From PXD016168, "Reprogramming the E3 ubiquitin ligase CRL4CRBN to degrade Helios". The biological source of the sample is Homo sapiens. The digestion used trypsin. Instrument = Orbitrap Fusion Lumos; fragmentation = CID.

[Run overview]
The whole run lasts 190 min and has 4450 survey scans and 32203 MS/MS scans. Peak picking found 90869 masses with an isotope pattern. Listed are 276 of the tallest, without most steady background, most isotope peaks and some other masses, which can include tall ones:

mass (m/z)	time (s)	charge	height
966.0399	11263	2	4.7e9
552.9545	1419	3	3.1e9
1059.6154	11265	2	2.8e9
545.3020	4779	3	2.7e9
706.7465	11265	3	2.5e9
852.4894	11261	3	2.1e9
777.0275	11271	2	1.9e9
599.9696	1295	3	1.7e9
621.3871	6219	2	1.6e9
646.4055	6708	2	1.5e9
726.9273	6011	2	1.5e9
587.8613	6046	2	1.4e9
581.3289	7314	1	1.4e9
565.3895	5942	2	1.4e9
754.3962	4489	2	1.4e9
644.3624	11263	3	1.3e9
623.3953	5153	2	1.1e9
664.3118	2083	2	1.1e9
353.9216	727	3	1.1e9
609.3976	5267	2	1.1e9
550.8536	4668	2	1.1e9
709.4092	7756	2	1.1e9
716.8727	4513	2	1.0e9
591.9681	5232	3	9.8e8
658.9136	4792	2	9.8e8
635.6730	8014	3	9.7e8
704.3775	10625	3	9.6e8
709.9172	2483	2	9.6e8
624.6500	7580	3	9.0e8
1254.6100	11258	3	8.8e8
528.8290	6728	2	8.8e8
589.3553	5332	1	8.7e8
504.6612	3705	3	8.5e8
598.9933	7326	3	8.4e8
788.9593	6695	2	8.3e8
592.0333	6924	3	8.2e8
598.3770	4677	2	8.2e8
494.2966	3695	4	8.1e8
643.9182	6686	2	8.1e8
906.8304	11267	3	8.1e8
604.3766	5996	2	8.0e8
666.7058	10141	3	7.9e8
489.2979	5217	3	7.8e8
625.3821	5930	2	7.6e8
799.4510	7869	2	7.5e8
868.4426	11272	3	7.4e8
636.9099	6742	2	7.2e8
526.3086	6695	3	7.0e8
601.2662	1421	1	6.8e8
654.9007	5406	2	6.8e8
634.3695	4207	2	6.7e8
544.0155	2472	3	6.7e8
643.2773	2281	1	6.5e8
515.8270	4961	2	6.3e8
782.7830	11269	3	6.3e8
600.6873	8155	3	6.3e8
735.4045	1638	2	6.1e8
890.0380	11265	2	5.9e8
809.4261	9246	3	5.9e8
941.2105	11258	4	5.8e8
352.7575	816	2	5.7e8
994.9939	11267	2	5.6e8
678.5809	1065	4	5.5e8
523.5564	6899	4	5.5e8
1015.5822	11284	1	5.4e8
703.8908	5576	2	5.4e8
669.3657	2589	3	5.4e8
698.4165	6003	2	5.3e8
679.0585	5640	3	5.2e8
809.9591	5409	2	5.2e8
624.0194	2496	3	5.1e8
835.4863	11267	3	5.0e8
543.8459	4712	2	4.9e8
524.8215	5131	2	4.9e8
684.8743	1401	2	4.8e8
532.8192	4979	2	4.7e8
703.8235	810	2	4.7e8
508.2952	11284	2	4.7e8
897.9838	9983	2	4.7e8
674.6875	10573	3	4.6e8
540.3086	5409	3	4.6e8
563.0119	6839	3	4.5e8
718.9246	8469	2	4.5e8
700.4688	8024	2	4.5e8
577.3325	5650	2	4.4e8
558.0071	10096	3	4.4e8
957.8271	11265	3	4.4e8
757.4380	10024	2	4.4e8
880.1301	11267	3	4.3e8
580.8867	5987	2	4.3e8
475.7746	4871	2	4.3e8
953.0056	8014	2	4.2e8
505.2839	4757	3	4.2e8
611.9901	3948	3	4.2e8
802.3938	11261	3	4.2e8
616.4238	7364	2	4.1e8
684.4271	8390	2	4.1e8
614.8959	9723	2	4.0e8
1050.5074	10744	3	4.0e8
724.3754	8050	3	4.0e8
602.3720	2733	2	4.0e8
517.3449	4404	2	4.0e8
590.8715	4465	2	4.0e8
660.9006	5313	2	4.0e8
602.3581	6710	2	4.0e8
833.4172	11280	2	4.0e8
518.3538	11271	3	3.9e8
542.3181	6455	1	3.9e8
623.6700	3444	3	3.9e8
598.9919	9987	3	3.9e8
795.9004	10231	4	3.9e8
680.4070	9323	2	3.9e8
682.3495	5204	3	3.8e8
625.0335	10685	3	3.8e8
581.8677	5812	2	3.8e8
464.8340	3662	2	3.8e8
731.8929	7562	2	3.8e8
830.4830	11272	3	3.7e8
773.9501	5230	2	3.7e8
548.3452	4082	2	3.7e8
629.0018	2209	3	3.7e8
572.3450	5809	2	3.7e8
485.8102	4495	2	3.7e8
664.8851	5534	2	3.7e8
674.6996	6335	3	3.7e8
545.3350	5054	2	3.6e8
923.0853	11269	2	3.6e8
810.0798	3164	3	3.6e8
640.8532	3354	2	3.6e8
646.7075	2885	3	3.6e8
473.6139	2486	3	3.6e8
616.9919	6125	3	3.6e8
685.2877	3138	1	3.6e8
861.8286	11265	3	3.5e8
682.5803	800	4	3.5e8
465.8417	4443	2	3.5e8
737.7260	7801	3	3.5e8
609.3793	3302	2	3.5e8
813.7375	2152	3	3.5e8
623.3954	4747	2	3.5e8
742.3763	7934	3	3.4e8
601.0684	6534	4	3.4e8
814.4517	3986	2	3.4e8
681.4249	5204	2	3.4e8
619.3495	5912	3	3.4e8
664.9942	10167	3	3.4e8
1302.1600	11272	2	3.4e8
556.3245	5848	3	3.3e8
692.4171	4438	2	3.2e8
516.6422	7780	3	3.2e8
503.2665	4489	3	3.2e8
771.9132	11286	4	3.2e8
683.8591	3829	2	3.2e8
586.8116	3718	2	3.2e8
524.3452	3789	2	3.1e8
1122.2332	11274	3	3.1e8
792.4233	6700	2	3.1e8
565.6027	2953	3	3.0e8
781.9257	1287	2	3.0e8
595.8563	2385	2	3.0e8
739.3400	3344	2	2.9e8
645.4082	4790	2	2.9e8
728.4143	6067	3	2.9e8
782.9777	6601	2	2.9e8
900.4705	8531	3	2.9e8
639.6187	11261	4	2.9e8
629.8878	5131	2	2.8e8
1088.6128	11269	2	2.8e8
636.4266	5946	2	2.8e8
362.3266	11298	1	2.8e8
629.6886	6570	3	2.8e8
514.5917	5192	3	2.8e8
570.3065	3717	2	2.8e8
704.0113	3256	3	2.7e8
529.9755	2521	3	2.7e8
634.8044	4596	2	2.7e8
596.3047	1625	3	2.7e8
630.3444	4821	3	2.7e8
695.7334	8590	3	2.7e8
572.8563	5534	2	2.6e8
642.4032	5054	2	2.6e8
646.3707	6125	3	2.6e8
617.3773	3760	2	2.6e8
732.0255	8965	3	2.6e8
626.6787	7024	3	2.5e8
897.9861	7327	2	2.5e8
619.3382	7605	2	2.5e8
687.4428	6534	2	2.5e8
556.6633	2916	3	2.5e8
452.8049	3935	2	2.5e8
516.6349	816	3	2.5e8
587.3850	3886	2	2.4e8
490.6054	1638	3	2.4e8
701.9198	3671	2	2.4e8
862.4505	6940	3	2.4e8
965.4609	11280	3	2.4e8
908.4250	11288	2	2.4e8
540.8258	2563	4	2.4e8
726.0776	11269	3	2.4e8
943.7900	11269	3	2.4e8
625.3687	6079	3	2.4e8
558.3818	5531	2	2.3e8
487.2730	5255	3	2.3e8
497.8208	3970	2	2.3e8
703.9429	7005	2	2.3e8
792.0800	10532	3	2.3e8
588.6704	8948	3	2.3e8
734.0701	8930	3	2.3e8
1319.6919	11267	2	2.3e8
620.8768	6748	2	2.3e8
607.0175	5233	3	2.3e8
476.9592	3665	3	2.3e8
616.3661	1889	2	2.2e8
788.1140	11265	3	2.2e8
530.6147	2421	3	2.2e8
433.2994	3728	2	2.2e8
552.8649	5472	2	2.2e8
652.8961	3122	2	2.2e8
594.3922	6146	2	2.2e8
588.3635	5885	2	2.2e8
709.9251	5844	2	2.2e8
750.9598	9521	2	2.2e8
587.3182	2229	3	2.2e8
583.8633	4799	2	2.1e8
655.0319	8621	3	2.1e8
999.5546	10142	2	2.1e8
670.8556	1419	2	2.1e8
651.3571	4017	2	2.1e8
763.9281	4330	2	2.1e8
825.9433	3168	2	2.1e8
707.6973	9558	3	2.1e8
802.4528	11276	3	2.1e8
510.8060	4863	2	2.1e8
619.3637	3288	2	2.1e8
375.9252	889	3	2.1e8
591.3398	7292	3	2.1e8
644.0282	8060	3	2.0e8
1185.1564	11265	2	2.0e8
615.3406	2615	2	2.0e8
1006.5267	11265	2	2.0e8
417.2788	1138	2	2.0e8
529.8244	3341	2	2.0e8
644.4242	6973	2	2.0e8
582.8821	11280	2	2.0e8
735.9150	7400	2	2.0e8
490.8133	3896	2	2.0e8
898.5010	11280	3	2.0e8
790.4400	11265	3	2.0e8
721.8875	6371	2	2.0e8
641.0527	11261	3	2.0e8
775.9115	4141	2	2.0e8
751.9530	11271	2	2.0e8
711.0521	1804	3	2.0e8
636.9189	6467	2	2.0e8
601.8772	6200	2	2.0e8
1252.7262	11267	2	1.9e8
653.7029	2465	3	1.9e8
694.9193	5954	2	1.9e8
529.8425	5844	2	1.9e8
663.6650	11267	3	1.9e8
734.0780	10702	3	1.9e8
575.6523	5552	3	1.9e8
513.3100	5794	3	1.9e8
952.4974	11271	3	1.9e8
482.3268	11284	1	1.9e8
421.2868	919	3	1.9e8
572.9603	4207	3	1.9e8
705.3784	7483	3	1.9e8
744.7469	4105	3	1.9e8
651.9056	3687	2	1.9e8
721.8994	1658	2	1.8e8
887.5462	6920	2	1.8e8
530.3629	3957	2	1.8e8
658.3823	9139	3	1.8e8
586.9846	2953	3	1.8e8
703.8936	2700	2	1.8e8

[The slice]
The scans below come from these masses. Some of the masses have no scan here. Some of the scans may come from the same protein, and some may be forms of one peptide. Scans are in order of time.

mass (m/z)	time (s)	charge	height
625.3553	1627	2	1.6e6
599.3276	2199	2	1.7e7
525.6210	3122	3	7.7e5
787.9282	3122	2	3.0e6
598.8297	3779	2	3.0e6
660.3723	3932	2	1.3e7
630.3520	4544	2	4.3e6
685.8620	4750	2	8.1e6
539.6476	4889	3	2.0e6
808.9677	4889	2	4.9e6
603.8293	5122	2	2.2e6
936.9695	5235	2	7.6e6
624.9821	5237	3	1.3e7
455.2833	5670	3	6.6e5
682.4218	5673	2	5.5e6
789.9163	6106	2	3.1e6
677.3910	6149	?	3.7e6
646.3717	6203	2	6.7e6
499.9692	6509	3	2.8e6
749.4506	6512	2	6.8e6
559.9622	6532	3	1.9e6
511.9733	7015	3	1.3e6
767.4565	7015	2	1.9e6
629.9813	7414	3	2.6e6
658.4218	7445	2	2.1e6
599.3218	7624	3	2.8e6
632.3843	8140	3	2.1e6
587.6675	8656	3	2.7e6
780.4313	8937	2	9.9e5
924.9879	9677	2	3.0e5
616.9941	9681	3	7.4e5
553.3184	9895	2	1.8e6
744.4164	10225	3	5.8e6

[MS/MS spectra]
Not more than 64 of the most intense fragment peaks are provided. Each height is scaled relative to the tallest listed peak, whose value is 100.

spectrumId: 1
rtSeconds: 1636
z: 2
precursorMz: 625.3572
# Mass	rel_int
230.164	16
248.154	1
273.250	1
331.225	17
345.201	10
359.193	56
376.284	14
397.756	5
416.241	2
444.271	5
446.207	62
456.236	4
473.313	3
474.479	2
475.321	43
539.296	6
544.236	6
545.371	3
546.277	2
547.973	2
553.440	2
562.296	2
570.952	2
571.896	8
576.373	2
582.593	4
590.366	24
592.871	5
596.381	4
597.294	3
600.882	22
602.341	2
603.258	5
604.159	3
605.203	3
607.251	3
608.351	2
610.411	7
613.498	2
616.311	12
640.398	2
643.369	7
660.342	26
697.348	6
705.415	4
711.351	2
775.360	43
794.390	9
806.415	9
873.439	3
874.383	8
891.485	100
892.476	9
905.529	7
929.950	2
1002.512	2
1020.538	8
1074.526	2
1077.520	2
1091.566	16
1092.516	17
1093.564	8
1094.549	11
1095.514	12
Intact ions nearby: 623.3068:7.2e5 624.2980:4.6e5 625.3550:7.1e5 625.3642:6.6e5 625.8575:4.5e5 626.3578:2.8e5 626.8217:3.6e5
Call: [TMT6plex]-DVTDDVK[TMT6plex]
Match confidence: 99%
Peak labels:
ion	m/z
b1	345.201
y1	376.284
b2	444.271
y3	590.366
b4	660.342
y4	705.415
b5	775.360
y5	806.415
y6	905.529

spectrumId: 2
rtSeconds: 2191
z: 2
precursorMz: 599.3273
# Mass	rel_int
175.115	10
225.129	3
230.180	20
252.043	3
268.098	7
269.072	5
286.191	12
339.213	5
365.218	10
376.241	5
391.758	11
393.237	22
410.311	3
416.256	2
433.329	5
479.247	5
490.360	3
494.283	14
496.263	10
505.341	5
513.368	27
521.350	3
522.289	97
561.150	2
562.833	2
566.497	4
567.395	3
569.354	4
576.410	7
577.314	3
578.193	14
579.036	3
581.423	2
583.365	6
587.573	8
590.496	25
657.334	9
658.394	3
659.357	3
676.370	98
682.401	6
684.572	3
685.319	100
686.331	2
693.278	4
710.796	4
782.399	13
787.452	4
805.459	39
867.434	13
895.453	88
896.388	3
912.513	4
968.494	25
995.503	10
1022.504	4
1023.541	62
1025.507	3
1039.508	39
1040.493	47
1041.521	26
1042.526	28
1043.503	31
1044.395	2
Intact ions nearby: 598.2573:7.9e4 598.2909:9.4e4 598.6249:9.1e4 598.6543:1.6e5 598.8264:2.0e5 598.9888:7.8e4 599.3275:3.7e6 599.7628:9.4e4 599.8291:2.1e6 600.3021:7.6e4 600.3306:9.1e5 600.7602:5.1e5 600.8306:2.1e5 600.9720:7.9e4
Call: [TMT6plex]-YEYPIQR
Match confidence: 98%
Peak labels:
ion	m/z
y1	175.115
b1	393.237
y3	416.256
a2	494.283
y4-NH3	496.263
b2	522.289
a3	657.334
y5-NH3	659.357
y5	676.370
b3	685.319
b3 13C	686.331
b4	782.399
b5	895.453
b6	1023.541

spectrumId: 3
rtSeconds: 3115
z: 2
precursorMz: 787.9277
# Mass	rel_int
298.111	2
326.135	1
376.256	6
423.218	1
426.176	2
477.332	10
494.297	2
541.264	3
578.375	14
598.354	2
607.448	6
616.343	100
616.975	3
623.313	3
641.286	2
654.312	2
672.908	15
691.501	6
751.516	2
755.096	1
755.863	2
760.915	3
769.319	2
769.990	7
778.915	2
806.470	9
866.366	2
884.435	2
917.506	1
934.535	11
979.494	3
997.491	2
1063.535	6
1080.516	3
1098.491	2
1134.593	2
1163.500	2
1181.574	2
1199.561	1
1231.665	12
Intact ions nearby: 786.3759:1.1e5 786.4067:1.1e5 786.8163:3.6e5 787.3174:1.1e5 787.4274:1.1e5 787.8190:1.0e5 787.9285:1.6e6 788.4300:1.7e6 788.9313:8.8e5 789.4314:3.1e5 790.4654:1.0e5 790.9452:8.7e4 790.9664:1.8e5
Call: ETLPAEQDLTTK[TMT6plex]
Match confidence: 99%
Peak labels:
ion	m/z
b4-H2O	423.218
y2	477.332
y3	578.375
y9^2	616.343
b6-H2O	623.313
b6	641.286
internal PAEQDL	654.312
y10^2	672.908
precursor-H2O^2	778.915
y5	806.470
b8-H2O	866.366
y6-NH3	917.506
y6	934.535
b9-H2O	979.494
b9	997.491
y7	1063.535
b10-H2O	1080.516
b10	1098.491
y8	1134.593
b11-H2O	1181.574
b11	1199.561
y9	1231.665

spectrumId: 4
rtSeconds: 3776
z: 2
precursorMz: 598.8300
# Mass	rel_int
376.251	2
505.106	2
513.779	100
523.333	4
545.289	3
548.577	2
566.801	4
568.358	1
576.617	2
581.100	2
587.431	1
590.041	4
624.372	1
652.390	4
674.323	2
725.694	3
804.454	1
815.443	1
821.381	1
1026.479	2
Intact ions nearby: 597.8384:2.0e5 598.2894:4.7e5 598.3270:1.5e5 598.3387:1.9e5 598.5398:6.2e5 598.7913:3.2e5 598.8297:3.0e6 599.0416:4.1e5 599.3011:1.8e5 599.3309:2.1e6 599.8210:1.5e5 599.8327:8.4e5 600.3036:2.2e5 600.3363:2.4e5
Call: GIPNYEFK[TMT6plex]
Match confidence: 99%
Peak labels:
ion	m/z
y6^2	513.779
y2	523.333
b5	545.289
y3	652.390
b6	674.323
y4	815.443
b7	821.381

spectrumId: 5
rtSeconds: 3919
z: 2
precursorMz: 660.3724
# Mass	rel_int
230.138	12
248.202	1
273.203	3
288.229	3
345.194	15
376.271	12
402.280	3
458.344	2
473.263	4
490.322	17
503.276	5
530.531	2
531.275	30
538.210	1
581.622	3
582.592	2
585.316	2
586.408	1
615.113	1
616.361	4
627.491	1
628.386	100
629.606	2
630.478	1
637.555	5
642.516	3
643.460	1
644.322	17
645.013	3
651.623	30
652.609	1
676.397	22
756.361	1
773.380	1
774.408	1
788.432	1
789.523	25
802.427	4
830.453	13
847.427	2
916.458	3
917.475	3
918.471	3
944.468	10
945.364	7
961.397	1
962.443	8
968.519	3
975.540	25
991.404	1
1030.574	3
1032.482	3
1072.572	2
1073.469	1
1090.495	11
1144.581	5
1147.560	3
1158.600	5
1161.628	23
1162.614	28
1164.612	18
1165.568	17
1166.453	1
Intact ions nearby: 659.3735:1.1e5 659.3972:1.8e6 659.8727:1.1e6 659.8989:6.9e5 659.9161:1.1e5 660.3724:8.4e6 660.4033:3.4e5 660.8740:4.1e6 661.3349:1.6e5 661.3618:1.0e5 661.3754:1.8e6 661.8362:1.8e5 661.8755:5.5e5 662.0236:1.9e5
Call: [TMT6plex]-DGELWNK[TMT6plex]
Match confidence: 99%
Peak labels:
ion	m/z
b1	345.194
y1	376.271
y2	490.322
a3	503.276
b3	531.275
b4	644.322
y3	676.397
a5	802.427
b5	830.453
b6	944.468
y6	975.540

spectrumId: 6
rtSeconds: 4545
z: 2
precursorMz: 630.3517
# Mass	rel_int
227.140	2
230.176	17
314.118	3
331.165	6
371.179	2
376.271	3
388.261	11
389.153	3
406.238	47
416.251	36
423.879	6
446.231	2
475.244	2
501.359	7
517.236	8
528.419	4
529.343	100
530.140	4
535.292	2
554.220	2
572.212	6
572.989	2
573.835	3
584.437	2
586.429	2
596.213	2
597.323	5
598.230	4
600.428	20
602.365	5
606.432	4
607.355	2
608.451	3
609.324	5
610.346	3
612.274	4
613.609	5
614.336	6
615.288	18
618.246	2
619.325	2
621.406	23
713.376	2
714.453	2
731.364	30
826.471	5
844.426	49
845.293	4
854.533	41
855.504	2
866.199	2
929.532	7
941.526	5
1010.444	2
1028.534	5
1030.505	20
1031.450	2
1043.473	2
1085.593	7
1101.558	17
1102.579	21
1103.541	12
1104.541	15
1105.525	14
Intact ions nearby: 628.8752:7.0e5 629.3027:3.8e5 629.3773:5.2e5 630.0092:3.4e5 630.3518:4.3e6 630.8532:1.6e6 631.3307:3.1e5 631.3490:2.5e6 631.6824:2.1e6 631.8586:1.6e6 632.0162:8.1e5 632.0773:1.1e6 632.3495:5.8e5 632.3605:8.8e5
Call: [TMT6plex]-WLVPESSGR
Match confidence: 99%
Peak labels:
ion	m/z
a1	388.261
b1	416.251
y5-H2O	517.236
b2	529.343
a3	600.428
y6-NH3	615.288
y7-H2O	713.376
y7	731.364
y8-H2O	826.471
y8	844.426
b6	941.526
b7	1028.534
b8	1085.593

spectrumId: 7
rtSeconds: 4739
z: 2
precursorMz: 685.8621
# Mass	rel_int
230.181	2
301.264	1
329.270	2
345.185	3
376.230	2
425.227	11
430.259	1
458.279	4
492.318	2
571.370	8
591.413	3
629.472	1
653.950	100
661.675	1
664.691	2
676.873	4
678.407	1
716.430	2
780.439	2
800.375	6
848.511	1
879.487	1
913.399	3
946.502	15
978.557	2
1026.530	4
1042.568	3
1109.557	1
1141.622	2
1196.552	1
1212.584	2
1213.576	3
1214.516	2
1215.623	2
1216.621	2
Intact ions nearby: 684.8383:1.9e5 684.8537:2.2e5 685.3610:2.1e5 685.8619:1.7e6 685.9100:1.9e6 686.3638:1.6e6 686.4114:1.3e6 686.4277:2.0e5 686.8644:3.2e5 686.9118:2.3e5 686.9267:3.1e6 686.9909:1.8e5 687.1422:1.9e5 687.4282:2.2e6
Call: [TMT6plex]-DILPYDYSR
Match confidence: 99%
Peak labels:
ion	m/z
b1	345.185
y3	425.227
b2	458.279
b3	571.370
precursor-H2O^2	676.873
y6	800.375
b6	946.502
y8	1026.530
b7	1109.557
Probably co-isolated: [TMT6plex]-VYVSGLM[Oxidation]K[TMT6plex] (2+), giving b4 678.407, y5 780.439, b6 848.511, y7 1042.568

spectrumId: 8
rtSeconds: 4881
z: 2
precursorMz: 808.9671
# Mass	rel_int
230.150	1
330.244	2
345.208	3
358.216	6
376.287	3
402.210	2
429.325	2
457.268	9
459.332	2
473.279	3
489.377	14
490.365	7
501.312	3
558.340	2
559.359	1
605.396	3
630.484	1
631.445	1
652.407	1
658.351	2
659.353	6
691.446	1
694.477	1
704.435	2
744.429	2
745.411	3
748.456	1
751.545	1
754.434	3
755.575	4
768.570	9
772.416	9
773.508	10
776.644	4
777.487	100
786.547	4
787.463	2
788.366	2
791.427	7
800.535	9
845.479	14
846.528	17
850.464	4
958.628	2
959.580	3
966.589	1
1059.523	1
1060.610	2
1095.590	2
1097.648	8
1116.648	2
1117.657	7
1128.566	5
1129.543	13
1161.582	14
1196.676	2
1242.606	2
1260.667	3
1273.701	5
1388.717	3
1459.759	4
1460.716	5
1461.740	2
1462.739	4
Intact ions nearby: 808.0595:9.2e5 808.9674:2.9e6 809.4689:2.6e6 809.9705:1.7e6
Call: [TMT6plex]-DGVGTLPGSDLK[TMT6plex]
Match confidence: 99%
Peak labels:
ion	m/z
b1	345.208
y1	376.287
b2	402.210
a3	473.279
y2	489.377
b5	659.353
y4	691.446
y5	748.456
b6-H2O	754.434
b6	772.416
y6	845.479
y9	1116.648
b10	1128.566

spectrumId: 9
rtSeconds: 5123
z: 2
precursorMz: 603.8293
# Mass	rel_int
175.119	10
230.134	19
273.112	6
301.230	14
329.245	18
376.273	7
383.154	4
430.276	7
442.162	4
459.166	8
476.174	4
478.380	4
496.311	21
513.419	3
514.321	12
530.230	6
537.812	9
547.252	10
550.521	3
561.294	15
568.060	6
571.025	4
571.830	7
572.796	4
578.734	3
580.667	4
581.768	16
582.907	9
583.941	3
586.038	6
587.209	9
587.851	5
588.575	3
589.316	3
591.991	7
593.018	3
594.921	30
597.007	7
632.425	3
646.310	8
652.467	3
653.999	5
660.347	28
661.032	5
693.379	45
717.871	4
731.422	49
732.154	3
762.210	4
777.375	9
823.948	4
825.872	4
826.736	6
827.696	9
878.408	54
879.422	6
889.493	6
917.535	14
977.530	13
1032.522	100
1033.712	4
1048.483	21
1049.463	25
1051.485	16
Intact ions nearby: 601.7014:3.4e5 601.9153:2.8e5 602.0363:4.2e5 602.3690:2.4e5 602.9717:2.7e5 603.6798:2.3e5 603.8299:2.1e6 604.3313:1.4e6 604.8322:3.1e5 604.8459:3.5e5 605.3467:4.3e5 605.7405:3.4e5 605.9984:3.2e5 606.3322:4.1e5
Call: [TMT6plex]-VTMVAWDR
Match confidence: 99%
Peak labels:
ion	m/z
y1	175.119
y2-NH3	273.112
a1	301.230
b1	329.245
b2	430.276
y4-NH3	530.230
y4	547.252
y5	646.310
b5	731.422
y6	777.375
y7	878.408
y7 13C	879.422
a6	889.493
b6	917.535
b7	1032.522

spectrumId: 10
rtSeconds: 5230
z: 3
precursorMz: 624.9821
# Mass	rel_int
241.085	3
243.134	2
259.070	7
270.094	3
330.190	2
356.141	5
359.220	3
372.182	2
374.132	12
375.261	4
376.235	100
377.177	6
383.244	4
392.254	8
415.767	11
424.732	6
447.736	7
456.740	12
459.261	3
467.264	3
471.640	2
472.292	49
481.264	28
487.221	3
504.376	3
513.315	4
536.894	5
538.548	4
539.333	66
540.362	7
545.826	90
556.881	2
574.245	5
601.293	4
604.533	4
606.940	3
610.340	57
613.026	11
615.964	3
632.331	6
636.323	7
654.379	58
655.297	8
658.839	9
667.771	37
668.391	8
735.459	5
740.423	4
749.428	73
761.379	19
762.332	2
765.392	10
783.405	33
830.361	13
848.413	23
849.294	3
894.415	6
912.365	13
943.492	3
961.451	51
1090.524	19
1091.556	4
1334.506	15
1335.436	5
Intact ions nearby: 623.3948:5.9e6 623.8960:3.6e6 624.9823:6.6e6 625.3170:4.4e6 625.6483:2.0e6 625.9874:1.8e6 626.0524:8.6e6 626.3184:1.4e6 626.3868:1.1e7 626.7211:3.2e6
Call: [TMT6plex]-ELC[Carbamidomethyl]ESLEEDYK[TMT6plex]
Match confidence: 99%
Peak labels:
ion	m/z
b1	359.220
internal LEE	372.182
y5-H2O^2	447.736
y5^2	456.740
b2	472.292
y2	539.333
b3	632.331
y3	654.379
b4	761.379
y4-H2O	765.392
y4	783.405
b5-H2O	830.361
b5	848.413
y5-H2O	894.415
b6-H2O	943.492
b6	961.451
b7	1090.524

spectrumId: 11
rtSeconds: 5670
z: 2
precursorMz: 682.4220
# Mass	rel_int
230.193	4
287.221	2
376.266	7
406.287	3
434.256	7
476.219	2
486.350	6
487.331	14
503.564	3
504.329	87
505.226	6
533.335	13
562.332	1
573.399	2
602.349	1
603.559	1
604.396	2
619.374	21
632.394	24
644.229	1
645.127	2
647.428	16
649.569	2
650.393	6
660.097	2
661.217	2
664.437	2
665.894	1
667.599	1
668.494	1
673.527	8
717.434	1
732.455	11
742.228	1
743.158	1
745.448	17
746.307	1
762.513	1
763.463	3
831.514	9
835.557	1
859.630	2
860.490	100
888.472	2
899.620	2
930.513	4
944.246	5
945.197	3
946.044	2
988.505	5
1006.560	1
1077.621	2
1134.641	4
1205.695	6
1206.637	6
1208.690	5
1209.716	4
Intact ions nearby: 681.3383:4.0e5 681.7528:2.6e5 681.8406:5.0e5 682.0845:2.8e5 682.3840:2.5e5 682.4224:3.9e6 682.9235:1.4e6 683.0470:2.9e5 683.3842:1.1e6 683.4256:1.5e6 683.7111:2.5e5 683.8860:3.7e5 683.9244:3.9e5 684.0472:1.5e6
Call: [TMT6plex]-GFVVIN[Deamidated]QK[TMT6plex]
Match confidence: 99%
Peak labels:
ion	m/z
y1	376.266
b2	434.256
y2	504.329
b3	533.335
y3-NH3	602.349
a4	604.396
y3	619.374
b4	632.394
y4	732.455
b5	745.448
y5	831.514
b6	860.490
y7	1077.621

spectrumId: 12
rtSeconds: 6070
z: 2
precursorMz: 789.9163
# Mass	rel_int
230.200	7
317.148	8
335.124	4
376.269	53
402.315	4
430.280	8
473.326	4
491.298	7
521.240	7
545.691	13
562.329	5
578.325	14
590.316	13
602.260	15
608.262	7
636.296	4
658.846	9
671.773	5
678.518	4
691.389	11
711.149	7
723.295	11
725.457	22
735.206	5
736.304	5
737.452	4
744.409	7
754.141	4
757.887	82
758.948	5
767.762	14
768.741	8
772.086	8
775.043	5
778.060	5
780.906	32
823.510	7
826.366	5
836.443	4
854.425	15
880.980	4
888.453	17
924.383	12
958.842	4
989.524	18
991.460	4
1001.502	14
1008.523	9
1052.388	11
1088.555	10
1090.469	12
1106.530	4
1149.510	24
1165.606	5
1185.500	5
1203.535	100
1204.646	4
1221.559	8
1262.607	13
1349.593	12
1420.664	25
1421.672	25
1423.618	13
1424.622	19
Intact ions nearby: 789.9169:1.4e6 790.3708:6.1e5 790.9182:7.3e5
Call: [TMT6plex]-SLC[Carbamidomethyl]TYFSDK[TMT6plex]
Match confidence: 99%
Peak labels:
ion	m/z
y1	376.269
b2	430.280
y2	491.298
a3	562.329
y3	578.325
b3	590.316
precursor-H2O^2	780.906
b5-H2O	836.443
b5	854.425
y5	888.453
y6	989.524
b6	1001.502
b7	1088.555
y7	1149.510
b8-H2O	1185.500
b8	1203.535
y8	1262.607

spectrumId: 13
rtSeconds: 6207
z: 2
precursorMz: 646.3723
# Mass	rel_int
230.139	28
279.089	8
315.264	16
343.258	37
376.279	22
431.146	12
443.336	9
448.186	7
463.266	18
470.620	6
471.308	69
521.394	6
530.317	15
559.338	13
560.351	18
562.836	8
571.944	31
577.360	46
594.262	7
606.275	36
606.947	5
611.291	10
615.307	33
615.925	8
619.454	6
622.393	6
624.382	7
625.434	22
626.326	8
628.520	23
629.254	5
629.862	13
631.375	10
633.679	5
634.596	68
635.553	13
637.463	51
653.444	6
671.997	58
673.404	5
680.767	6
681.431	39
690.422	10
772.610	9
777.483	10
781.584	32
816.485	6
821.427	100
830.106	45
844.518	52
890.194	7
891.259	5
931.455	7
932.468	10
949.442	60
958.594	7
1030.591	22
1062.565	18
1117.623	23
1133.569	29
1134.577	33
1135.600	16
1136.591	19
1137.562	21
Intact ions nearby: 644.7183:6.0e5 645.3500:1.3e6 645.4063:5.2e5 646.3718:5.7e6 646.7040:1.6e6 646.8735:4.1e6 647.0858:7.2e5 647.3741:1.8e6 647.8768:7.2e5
Call: [TMT6plex]-LQPIYWSR
Match confidence: 99%
Peak labels:
ion	m/z
a1	315.264
b1	343.258
b2	471.308
y4-NH3	594.262
y4	611.291
a4	653.444
b4	681.431
y6	821.427
b5	844.518
y7-H2O	931.455
y7-NH3	932.468
b6	1030.591
b7	1117.623

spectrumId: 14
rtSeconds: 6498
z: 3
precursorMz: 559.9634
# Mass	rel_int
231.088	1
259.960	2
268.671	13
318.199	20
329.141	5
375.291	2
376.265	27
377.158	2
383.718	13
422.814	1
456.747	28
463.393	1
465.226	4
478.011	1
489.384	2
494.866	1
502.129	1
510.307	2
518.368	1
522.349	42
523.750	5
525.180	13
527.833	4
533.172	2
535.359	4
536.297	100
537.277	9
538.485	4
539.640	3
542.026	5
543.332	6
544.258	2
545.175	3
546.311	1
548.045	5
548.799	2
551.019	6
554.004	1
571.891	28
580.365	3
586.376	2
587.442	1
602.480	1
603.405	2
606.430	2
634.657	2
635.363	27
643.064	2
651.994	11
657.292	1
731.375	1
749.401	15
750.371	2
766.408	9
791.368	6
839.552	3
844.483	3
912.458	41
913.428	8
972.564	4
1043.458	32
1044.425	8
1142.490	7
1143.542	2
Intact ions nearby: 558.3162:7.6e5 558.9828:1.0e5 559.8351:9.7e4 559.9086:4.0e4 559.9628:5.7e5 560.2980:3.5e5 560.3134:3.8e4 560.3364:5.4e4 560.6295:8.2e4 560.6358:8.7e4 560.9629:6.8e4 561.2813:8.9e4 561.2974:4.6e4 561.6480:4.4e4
Call: [TMT6plex]-LENYYMVC[Carbamidomethyl]K[TMT6plex]
Match confidence: 99%
Peak labels:
ion	m/z
y3^2	318.199
y1	376.265
y4^2	383.718
y5-NH3^2	456.747
y5^2	465.226
y2	536.297
y3	635.363
b4-H2O	731.375
b4	749.401
y4	766.408
b5	912.458
b6	1043.458

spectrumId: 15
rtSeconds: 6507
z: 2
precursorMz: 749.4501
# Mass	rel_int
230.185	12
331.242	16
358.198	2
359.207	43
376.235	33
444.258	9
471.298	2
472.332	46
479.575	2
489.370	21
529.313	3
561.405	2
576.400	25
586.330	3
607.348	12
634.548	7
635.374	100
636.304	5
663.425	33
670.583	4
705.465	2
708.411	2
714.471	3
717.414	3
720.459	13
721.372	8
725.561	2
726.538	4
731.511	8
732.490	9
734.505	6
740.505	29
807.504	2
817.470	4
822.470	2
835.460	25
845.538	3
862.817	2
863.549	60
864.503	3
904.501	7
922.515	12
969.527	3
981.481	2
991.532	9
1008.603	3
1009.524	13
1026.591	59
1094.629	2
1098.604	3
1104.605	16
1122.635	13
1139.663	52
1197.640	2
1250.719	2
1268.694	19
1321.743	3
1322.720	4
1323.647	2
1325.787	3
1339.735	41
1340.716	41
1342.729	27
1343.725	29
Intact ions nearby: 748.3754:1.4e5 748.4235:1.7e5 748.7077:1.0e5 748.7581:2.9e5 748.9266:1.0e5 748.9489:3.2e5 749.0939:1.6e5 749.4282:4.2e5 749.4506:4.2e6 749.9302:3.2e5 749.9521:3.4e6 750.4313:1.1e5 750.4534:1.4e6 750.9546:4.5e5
Call: [TMT6plex]-ELYLSSSLK[TMT6plex]
Match confidence: 99%
Peak labels:
ion	m/z
b1	359.207
y2-NH3	472.332
y2	489.370
y3	576.400
a3	607.348
b3	635.374
y4	663.425
b5-H2O	817.470
b5	835.460
y6-H2O	845.538
y6	863.549
b6-H2O	904.501
b6	922.515
b7-H2O	991.532
y7-H2O	1008.603
b7	1009.524
y7	1026.591
a8	1094.629
b8-H2O	1104.605
b8	1122.635
y8	1139.663

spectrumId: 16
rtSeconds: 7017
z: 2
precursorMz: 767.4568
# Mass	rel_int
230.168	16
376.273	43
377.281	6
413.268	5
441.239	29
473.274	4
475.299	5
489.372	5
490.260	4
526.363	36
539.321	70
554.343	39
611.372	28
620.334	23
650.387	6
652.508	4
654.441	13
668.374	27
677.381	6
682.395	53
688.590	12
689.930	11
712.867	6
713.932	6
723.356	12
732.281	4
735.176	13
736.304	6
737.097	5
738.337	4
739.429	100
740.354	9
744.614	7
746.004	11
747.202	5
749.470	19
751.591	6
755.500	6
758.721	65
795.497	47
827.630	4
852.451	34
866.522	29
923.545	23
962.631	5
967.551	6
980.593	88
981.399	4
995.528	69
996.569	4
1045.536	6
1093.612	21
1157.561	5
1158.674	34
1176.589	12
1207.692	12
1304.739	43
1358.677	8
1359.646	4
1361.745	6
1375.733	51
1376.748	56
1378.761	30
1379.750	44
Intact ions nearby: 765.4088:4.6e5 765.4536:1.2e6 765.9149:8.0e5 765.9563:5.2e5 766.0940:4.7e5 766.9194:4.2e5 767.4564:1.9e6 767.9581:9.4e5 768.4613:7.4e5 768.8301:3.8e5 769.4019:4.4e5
Call: [TMT6plex]-PNLGAIAEYK[TMT6plex]
Match confidence: 99%
Peak labels:
ion	m/z
tag ion	230.168
y1	376.273
y1 13C	377.281
a2	413.268
a3	526.363
y2	539.321
b3	554.343
b4	611.372
y3-H2O	650.387
y3	668.374
b5	682.395
y4	739.429
b6	795.497
b7	866.522
y6	923.545
y7	980.593
y8	1093.612
b9	1158.674
y9	1207.692

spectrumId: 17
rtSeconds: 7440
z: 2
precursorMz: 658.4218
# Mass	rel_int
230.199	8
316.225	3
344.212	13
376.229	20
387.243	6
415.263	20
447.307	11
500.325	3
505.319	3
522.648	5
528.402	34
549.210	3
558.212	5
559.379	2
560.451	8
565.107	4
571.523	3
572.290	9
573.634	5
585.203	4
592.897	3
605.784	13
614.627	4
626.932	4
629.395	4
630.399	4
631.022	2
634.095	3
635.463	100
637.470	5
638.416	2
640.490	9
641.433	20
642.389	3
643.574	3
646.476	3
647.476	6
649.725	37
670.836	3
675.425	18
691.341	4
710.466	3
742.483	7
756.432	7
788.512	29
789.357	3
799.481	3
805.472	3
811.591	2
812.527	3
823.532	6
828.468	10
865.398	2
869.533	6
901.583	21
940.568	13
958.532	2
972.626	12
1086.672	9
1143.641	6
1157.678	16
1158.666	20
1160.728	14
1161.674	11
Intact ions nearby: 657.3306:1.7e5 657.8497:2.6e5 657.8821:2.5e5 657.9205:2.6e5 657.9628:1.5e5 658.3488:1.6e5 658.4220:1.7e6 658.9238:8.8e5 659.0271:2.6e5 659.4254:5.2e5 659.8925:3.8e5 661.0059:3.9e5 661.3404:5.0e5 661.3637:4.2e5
Call: [TMT6plex]-NALLS[Formyl]LAK[TMT6plex]
Match confidence: 90%
Peak labels:
ion	m/z
a1	316.225
b1	344.212
b2	415.263
y2	447.307
a3	500.325
b4	641.433
y4	675.425
b5	756.432
y5	788.512
b6	869.533
y6	901.583
b7	940.568
y7	972.626

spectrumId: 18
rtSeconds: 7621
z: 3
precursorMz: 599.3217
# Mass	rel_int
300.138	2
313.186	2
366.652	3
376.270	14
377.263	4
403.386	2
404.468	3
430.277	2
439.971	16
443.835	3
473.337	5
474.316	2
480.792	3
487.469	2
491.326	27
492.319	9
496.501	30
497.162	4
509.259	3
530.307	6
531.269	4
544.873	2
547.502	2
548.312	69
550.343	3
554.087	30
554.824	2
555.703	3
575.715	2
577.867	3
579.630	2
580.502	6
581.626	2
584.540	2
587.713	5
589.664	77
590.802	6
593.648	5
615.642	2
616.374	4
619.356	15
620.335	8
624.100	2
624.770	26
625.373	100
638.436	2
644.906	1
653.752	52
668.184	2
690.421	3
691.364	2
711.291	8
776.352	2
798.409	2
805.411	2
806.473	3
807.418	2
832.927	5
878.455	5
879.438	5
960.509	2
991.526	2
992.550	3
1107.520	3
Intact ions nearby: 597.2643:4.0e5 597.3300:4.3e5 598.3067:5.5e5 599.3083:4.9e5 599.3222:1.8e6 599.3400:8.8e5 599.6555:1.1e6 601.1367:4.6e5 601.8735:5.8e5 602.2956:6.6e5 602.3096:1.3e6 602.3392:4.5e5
Call: [TMT6plex]-TAFQ[Deamidated]EALDAAGDK[TMT6plex]
Match confidence: 90%
Peak labels:
ion	m/z
y1	376.270
y3-H2O	530.307
y3	548.312
precursor-NH3^3	593.648
y4	619.356
y5	690.421
y6	805.411
b5	807.418
b6	878.455
b7	991.526

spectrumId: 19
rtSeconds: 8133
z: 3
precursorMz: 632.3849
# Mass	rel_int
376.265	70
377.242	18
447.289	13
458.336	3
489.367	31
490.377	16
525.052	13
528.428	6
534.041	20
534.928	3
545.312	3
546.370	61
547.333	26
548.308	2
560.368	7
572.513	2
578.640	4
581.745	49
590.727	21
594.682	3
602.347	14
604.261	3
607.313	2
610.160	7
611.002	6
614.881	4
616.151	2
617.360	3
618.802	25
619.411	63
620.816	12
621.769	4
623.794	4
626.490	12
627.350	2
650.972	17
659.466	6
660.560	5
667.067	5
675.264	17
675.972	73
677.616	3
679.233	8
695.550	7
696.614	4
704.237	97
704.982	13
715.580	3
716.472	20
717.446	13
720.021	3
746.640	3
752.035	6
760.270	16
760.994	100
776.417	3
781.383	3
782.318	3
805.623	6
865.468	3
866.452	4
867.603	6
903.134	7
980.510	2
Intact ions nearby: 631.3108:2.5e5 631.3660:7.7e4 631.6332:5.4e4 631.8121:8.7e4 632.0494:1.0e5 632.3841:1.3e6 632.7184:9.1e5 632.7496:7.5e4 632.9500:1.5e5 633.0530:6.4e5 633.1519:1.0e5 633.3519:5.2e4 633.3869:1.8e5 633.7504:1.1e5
Call: [TMT6plex]-VEPAPAANSLGLGLK[TMT6plex]
Match confidence: 75%
Peak labels:
ion	m/z
y1	376.265
y2	489.367
y2 13C	490.377
y3	546.370
y4	659.466
y5	716.472
b6-H2O	776.417
b7	865.468

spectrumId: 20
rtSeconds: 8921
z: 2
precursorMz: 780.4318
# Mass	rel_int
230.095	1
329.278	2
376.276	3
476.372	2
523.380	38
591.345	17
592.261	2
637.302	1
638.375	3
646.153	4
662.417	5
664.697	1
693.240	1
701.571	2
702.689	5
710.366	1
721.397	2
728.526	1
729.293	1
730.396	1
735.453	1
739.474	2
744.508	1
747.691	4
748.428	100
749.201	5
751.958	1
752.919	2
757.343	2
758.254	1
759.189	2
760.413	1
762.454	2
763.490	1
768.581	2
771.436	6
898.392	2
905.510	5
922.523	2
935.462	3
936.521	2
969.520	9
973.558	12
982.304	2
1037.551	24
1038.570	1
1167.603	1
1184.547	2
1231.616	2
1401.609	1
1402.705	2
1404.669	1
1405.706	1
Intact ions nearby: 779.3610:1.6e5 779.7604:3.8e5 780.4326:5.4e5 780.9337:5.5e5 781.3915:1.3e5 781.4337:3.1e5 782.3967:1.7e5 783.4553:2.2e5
Call: [TMT6plex]-VFDAIM[Oxidation]N[Deamidated]FK[TMT6plex]
Match confidence: 99%
Peak labels:
ion	m/z
y1	376.276
b3	591.345
y3	638.375
precursor-CH4SO^2	748.428
precursor-H2O^2	771.436
b6	922.523
y6	969.520
b7	1037.551
b7 13C	1038.570
b8-NH3	1167.603
b8	1184.547
y8	1231.616

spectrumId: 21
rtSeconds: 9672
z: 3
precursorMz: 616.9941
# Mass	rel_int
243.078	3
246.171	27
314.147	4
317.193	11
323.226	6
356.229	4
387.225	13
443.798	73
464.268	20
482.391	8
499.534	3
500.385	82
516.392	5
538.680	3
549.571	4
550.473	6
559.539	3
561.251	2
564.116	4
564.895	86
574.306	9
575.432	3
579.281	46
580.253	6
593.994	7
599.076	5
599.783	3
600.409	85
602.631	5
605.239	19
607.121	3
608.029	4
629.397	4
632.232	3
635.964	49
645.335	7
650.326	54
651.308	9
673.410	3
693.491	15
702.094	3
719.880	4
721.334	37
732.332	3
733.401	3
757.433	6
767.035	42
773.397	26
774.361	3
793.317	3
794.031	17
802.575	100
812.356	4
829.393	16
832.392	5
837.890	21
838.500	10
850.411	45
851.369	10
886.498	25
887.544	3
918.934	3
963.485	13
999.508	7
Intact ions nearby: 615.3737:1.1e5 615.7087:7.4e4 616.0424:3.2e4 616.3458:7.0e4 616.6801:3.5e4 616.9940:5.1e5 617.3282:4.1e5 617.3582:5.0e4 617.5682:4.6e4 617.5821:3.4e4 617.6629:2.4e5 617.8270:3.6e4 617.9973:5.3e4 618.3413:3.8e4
Call: [TMT6plex]-GSEAAQLLEAADFAAR
Match confidence: 99%
Peak labels:
ion	m/z
y3	317.193
y4	464.268
b4	574.306
y5	579.281
b5	645.335
y6	650.326
y7	721.334
b6	773.397
y8-H2O	832.392
y8	850.411
b7	886.498
y9	963.485

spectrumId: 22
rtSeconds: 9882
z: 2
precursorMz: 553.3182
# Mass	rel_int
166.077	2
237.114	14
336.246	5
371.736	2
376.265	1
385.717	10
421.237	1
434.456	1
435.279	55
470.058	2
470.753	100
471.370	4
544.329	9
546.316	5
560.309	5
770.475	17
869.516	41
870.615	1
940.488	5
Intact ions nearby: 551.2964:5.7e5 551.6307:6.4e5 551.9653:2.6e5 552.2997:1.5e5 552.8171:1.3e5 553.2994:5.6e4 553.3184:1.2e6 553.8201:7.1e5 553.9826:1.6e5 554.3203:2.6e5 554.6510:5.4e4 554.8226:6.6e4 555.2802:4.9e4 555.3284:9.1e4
Call: [TMT6plex]-MAQPIVAF
Match confidence: 70%
Peak labels:
ion	m/z
y2	237.114
precursor-H2O^2	544.329
y5	546.316
b3	560.309
b6	869.516

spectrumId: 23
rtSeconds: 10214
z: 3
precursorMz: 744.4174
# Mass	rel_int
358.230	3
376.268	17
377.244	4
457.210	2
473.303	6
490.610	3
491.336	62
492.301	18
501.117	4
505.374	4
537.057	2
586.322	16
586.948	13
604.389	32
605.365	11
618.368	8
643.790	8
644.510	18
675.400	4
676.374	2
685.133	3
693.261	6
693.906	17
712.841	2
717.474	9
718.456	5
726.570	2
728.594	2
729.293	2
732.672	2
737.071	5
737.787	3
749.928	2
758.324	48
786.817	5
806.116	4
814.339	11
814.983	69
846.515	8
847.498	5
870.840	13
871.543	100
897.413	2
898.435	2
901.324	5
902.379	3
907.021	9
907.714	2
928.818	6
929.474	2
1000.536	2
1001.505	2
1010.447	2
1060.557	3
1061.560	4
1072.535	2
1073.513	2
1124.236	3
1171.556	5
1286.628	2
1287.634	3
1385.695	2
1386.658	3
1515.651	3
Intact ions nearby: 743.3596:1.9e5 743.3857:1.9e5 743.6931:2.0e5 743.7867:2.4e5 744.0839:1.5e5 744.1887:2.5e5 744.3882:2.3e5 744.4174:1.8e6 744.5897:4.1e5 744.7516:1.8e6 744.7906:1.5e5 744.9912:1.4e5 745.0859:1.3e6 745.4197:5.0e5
Call: [TMT6plex]-QFLGPEGNVDVELIDK[TMT6plex]
Match confidence: 90%
Peak labels:
ion	m/z
b1	358.230
y1	376.268
y6^2	473.303
y3	604.389
b3	618.368
b4	675.400
y4	717.474
y5	846.515
b8	1072.535
b10	1286.628
b11	1385.695

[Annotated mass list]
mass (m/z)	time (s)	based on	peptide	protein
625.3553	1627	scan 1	[TMT6plex]-DVTDDVK[TMT6plex]	BLM
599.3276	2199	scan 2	[TMT6plex]-YEYPIQR	DNAAF10
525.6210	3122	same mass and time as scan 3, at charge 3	ETLPAEQDLTTK[TMT6plex]	PSMA1
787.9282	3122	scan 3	ETLPAEQDLTTK[TMT6plex]	PSMA1
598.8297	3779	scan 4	GIPNYEFK[TMT6plex]	UFD1
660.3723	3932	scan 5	[TMT6plex]-DGELWNK[TMT6plex]	BUB1B
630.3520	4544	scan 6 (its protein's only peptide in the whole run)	[TMT6plex]-WLVPESSGR	DCAF15 (rests on one peptide)
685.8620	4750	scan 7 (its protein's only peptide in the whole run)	[TMT6plex]-DILPYDYSR	PTPN22 (rests on one peptide)
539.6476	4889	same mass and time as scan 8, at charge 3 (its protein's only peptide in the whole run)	[TMT6plex]-DGVGTLPGSDLK[TMT6plex]	L3MBTL3 (rests on one peptide)
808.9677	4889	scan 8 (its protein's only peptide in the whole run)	[TMT6plex]-DGVGTLPGSDLK[TMT6plex]	L3MBTL3 (rests on one peptide)
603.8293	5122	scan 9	[TMT6plex]-VTMVAWDR	PHIP (or a close relative)
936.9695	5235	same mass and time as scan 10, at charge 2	[TMT6plex]-ELC[Carbamidomethyl]ESLEEDYK[TMT6plex]	SKA1
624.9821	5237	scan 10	[TMT6plex]-ELC[Carbamidomethyl]ESLEEDYK[TMT6plex]	SKA1
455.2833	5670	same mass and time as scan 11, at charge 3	[TMT6plex]-GFVVIN[Deamidated]QK[TMT6plex]	CCT6A (or a close relative)
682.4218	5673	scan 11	[TMT6plex]-GFVVIN[Deamidated]QK[TMT6plex]	CCT6A (or a close relative)
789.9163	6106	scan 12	[TMT6plex]-SLC[Carbamidomethyl]TYFSDK[TMT6plex]	ZZEF1
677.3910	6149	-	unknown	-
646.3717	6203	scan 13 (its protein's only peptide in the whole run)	[TMT6plex]-LQPIYWSR	ETV6 (rests on one peptide)
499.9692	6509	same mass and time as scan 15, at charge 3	[TMT6plex]-ELYLSSSLK[TMT6plex]	USP8
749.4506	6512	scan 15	[TMT6plex]-ELYLSSSLK[TMT6plex]	USP8
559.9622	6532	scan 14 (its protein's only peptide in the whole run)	[TMT6plex]-LENYYMVC[Carbamidomethyl]K[TMT6plex]	DDX55 (rests on one peptide)
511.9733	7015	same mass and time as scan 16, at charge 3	[TMT6plex]-PNLGAIAEYK[TMT6plex]	SMC4
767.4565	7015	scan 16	[TMT6plex]-PNLGAIAEYK[TMT6plex]	SMC4
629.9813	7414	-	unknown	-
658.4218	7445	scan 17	[TMT6plex]-NALLS[Formyl]LAK[TMT6plex]	ANXA1
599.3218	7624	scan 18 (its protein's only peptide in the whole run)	[TMT6plex]-TAFQ[Deamidated]EALDAAGDK[TMT6plex]	TXN (rests on one peptide)
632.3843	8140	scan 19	[TMT6plex]-VEPAPAANSLGLGLK[TMT6plex] (uncertain)	KMT2D, if the peptide is right
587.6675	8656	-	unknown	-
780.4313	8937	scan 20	[TMT6plex]-VFDAIM[Oxidation]N[Deamidated]FK[TMT6plex]	EEF2
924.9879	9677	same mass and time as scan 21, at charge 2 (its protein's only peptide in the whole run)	[TMT6plex]-GSEAAQLLEAADFAAR	HDDC3 (rests on one peptide)
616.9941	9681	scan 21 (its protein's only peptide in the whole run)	[TMT6plex]-GSEAAQLLEAADFAAR	HDDC3 (rests on one peptide)
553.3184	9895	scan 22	[TMT6plex]-MAQPIVAF (uncertain)	AQR, if the peptide is right
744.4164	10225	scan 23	[TMT6plex]-QFLGPEGNVDVELIDK[TMT6plex]	CARD8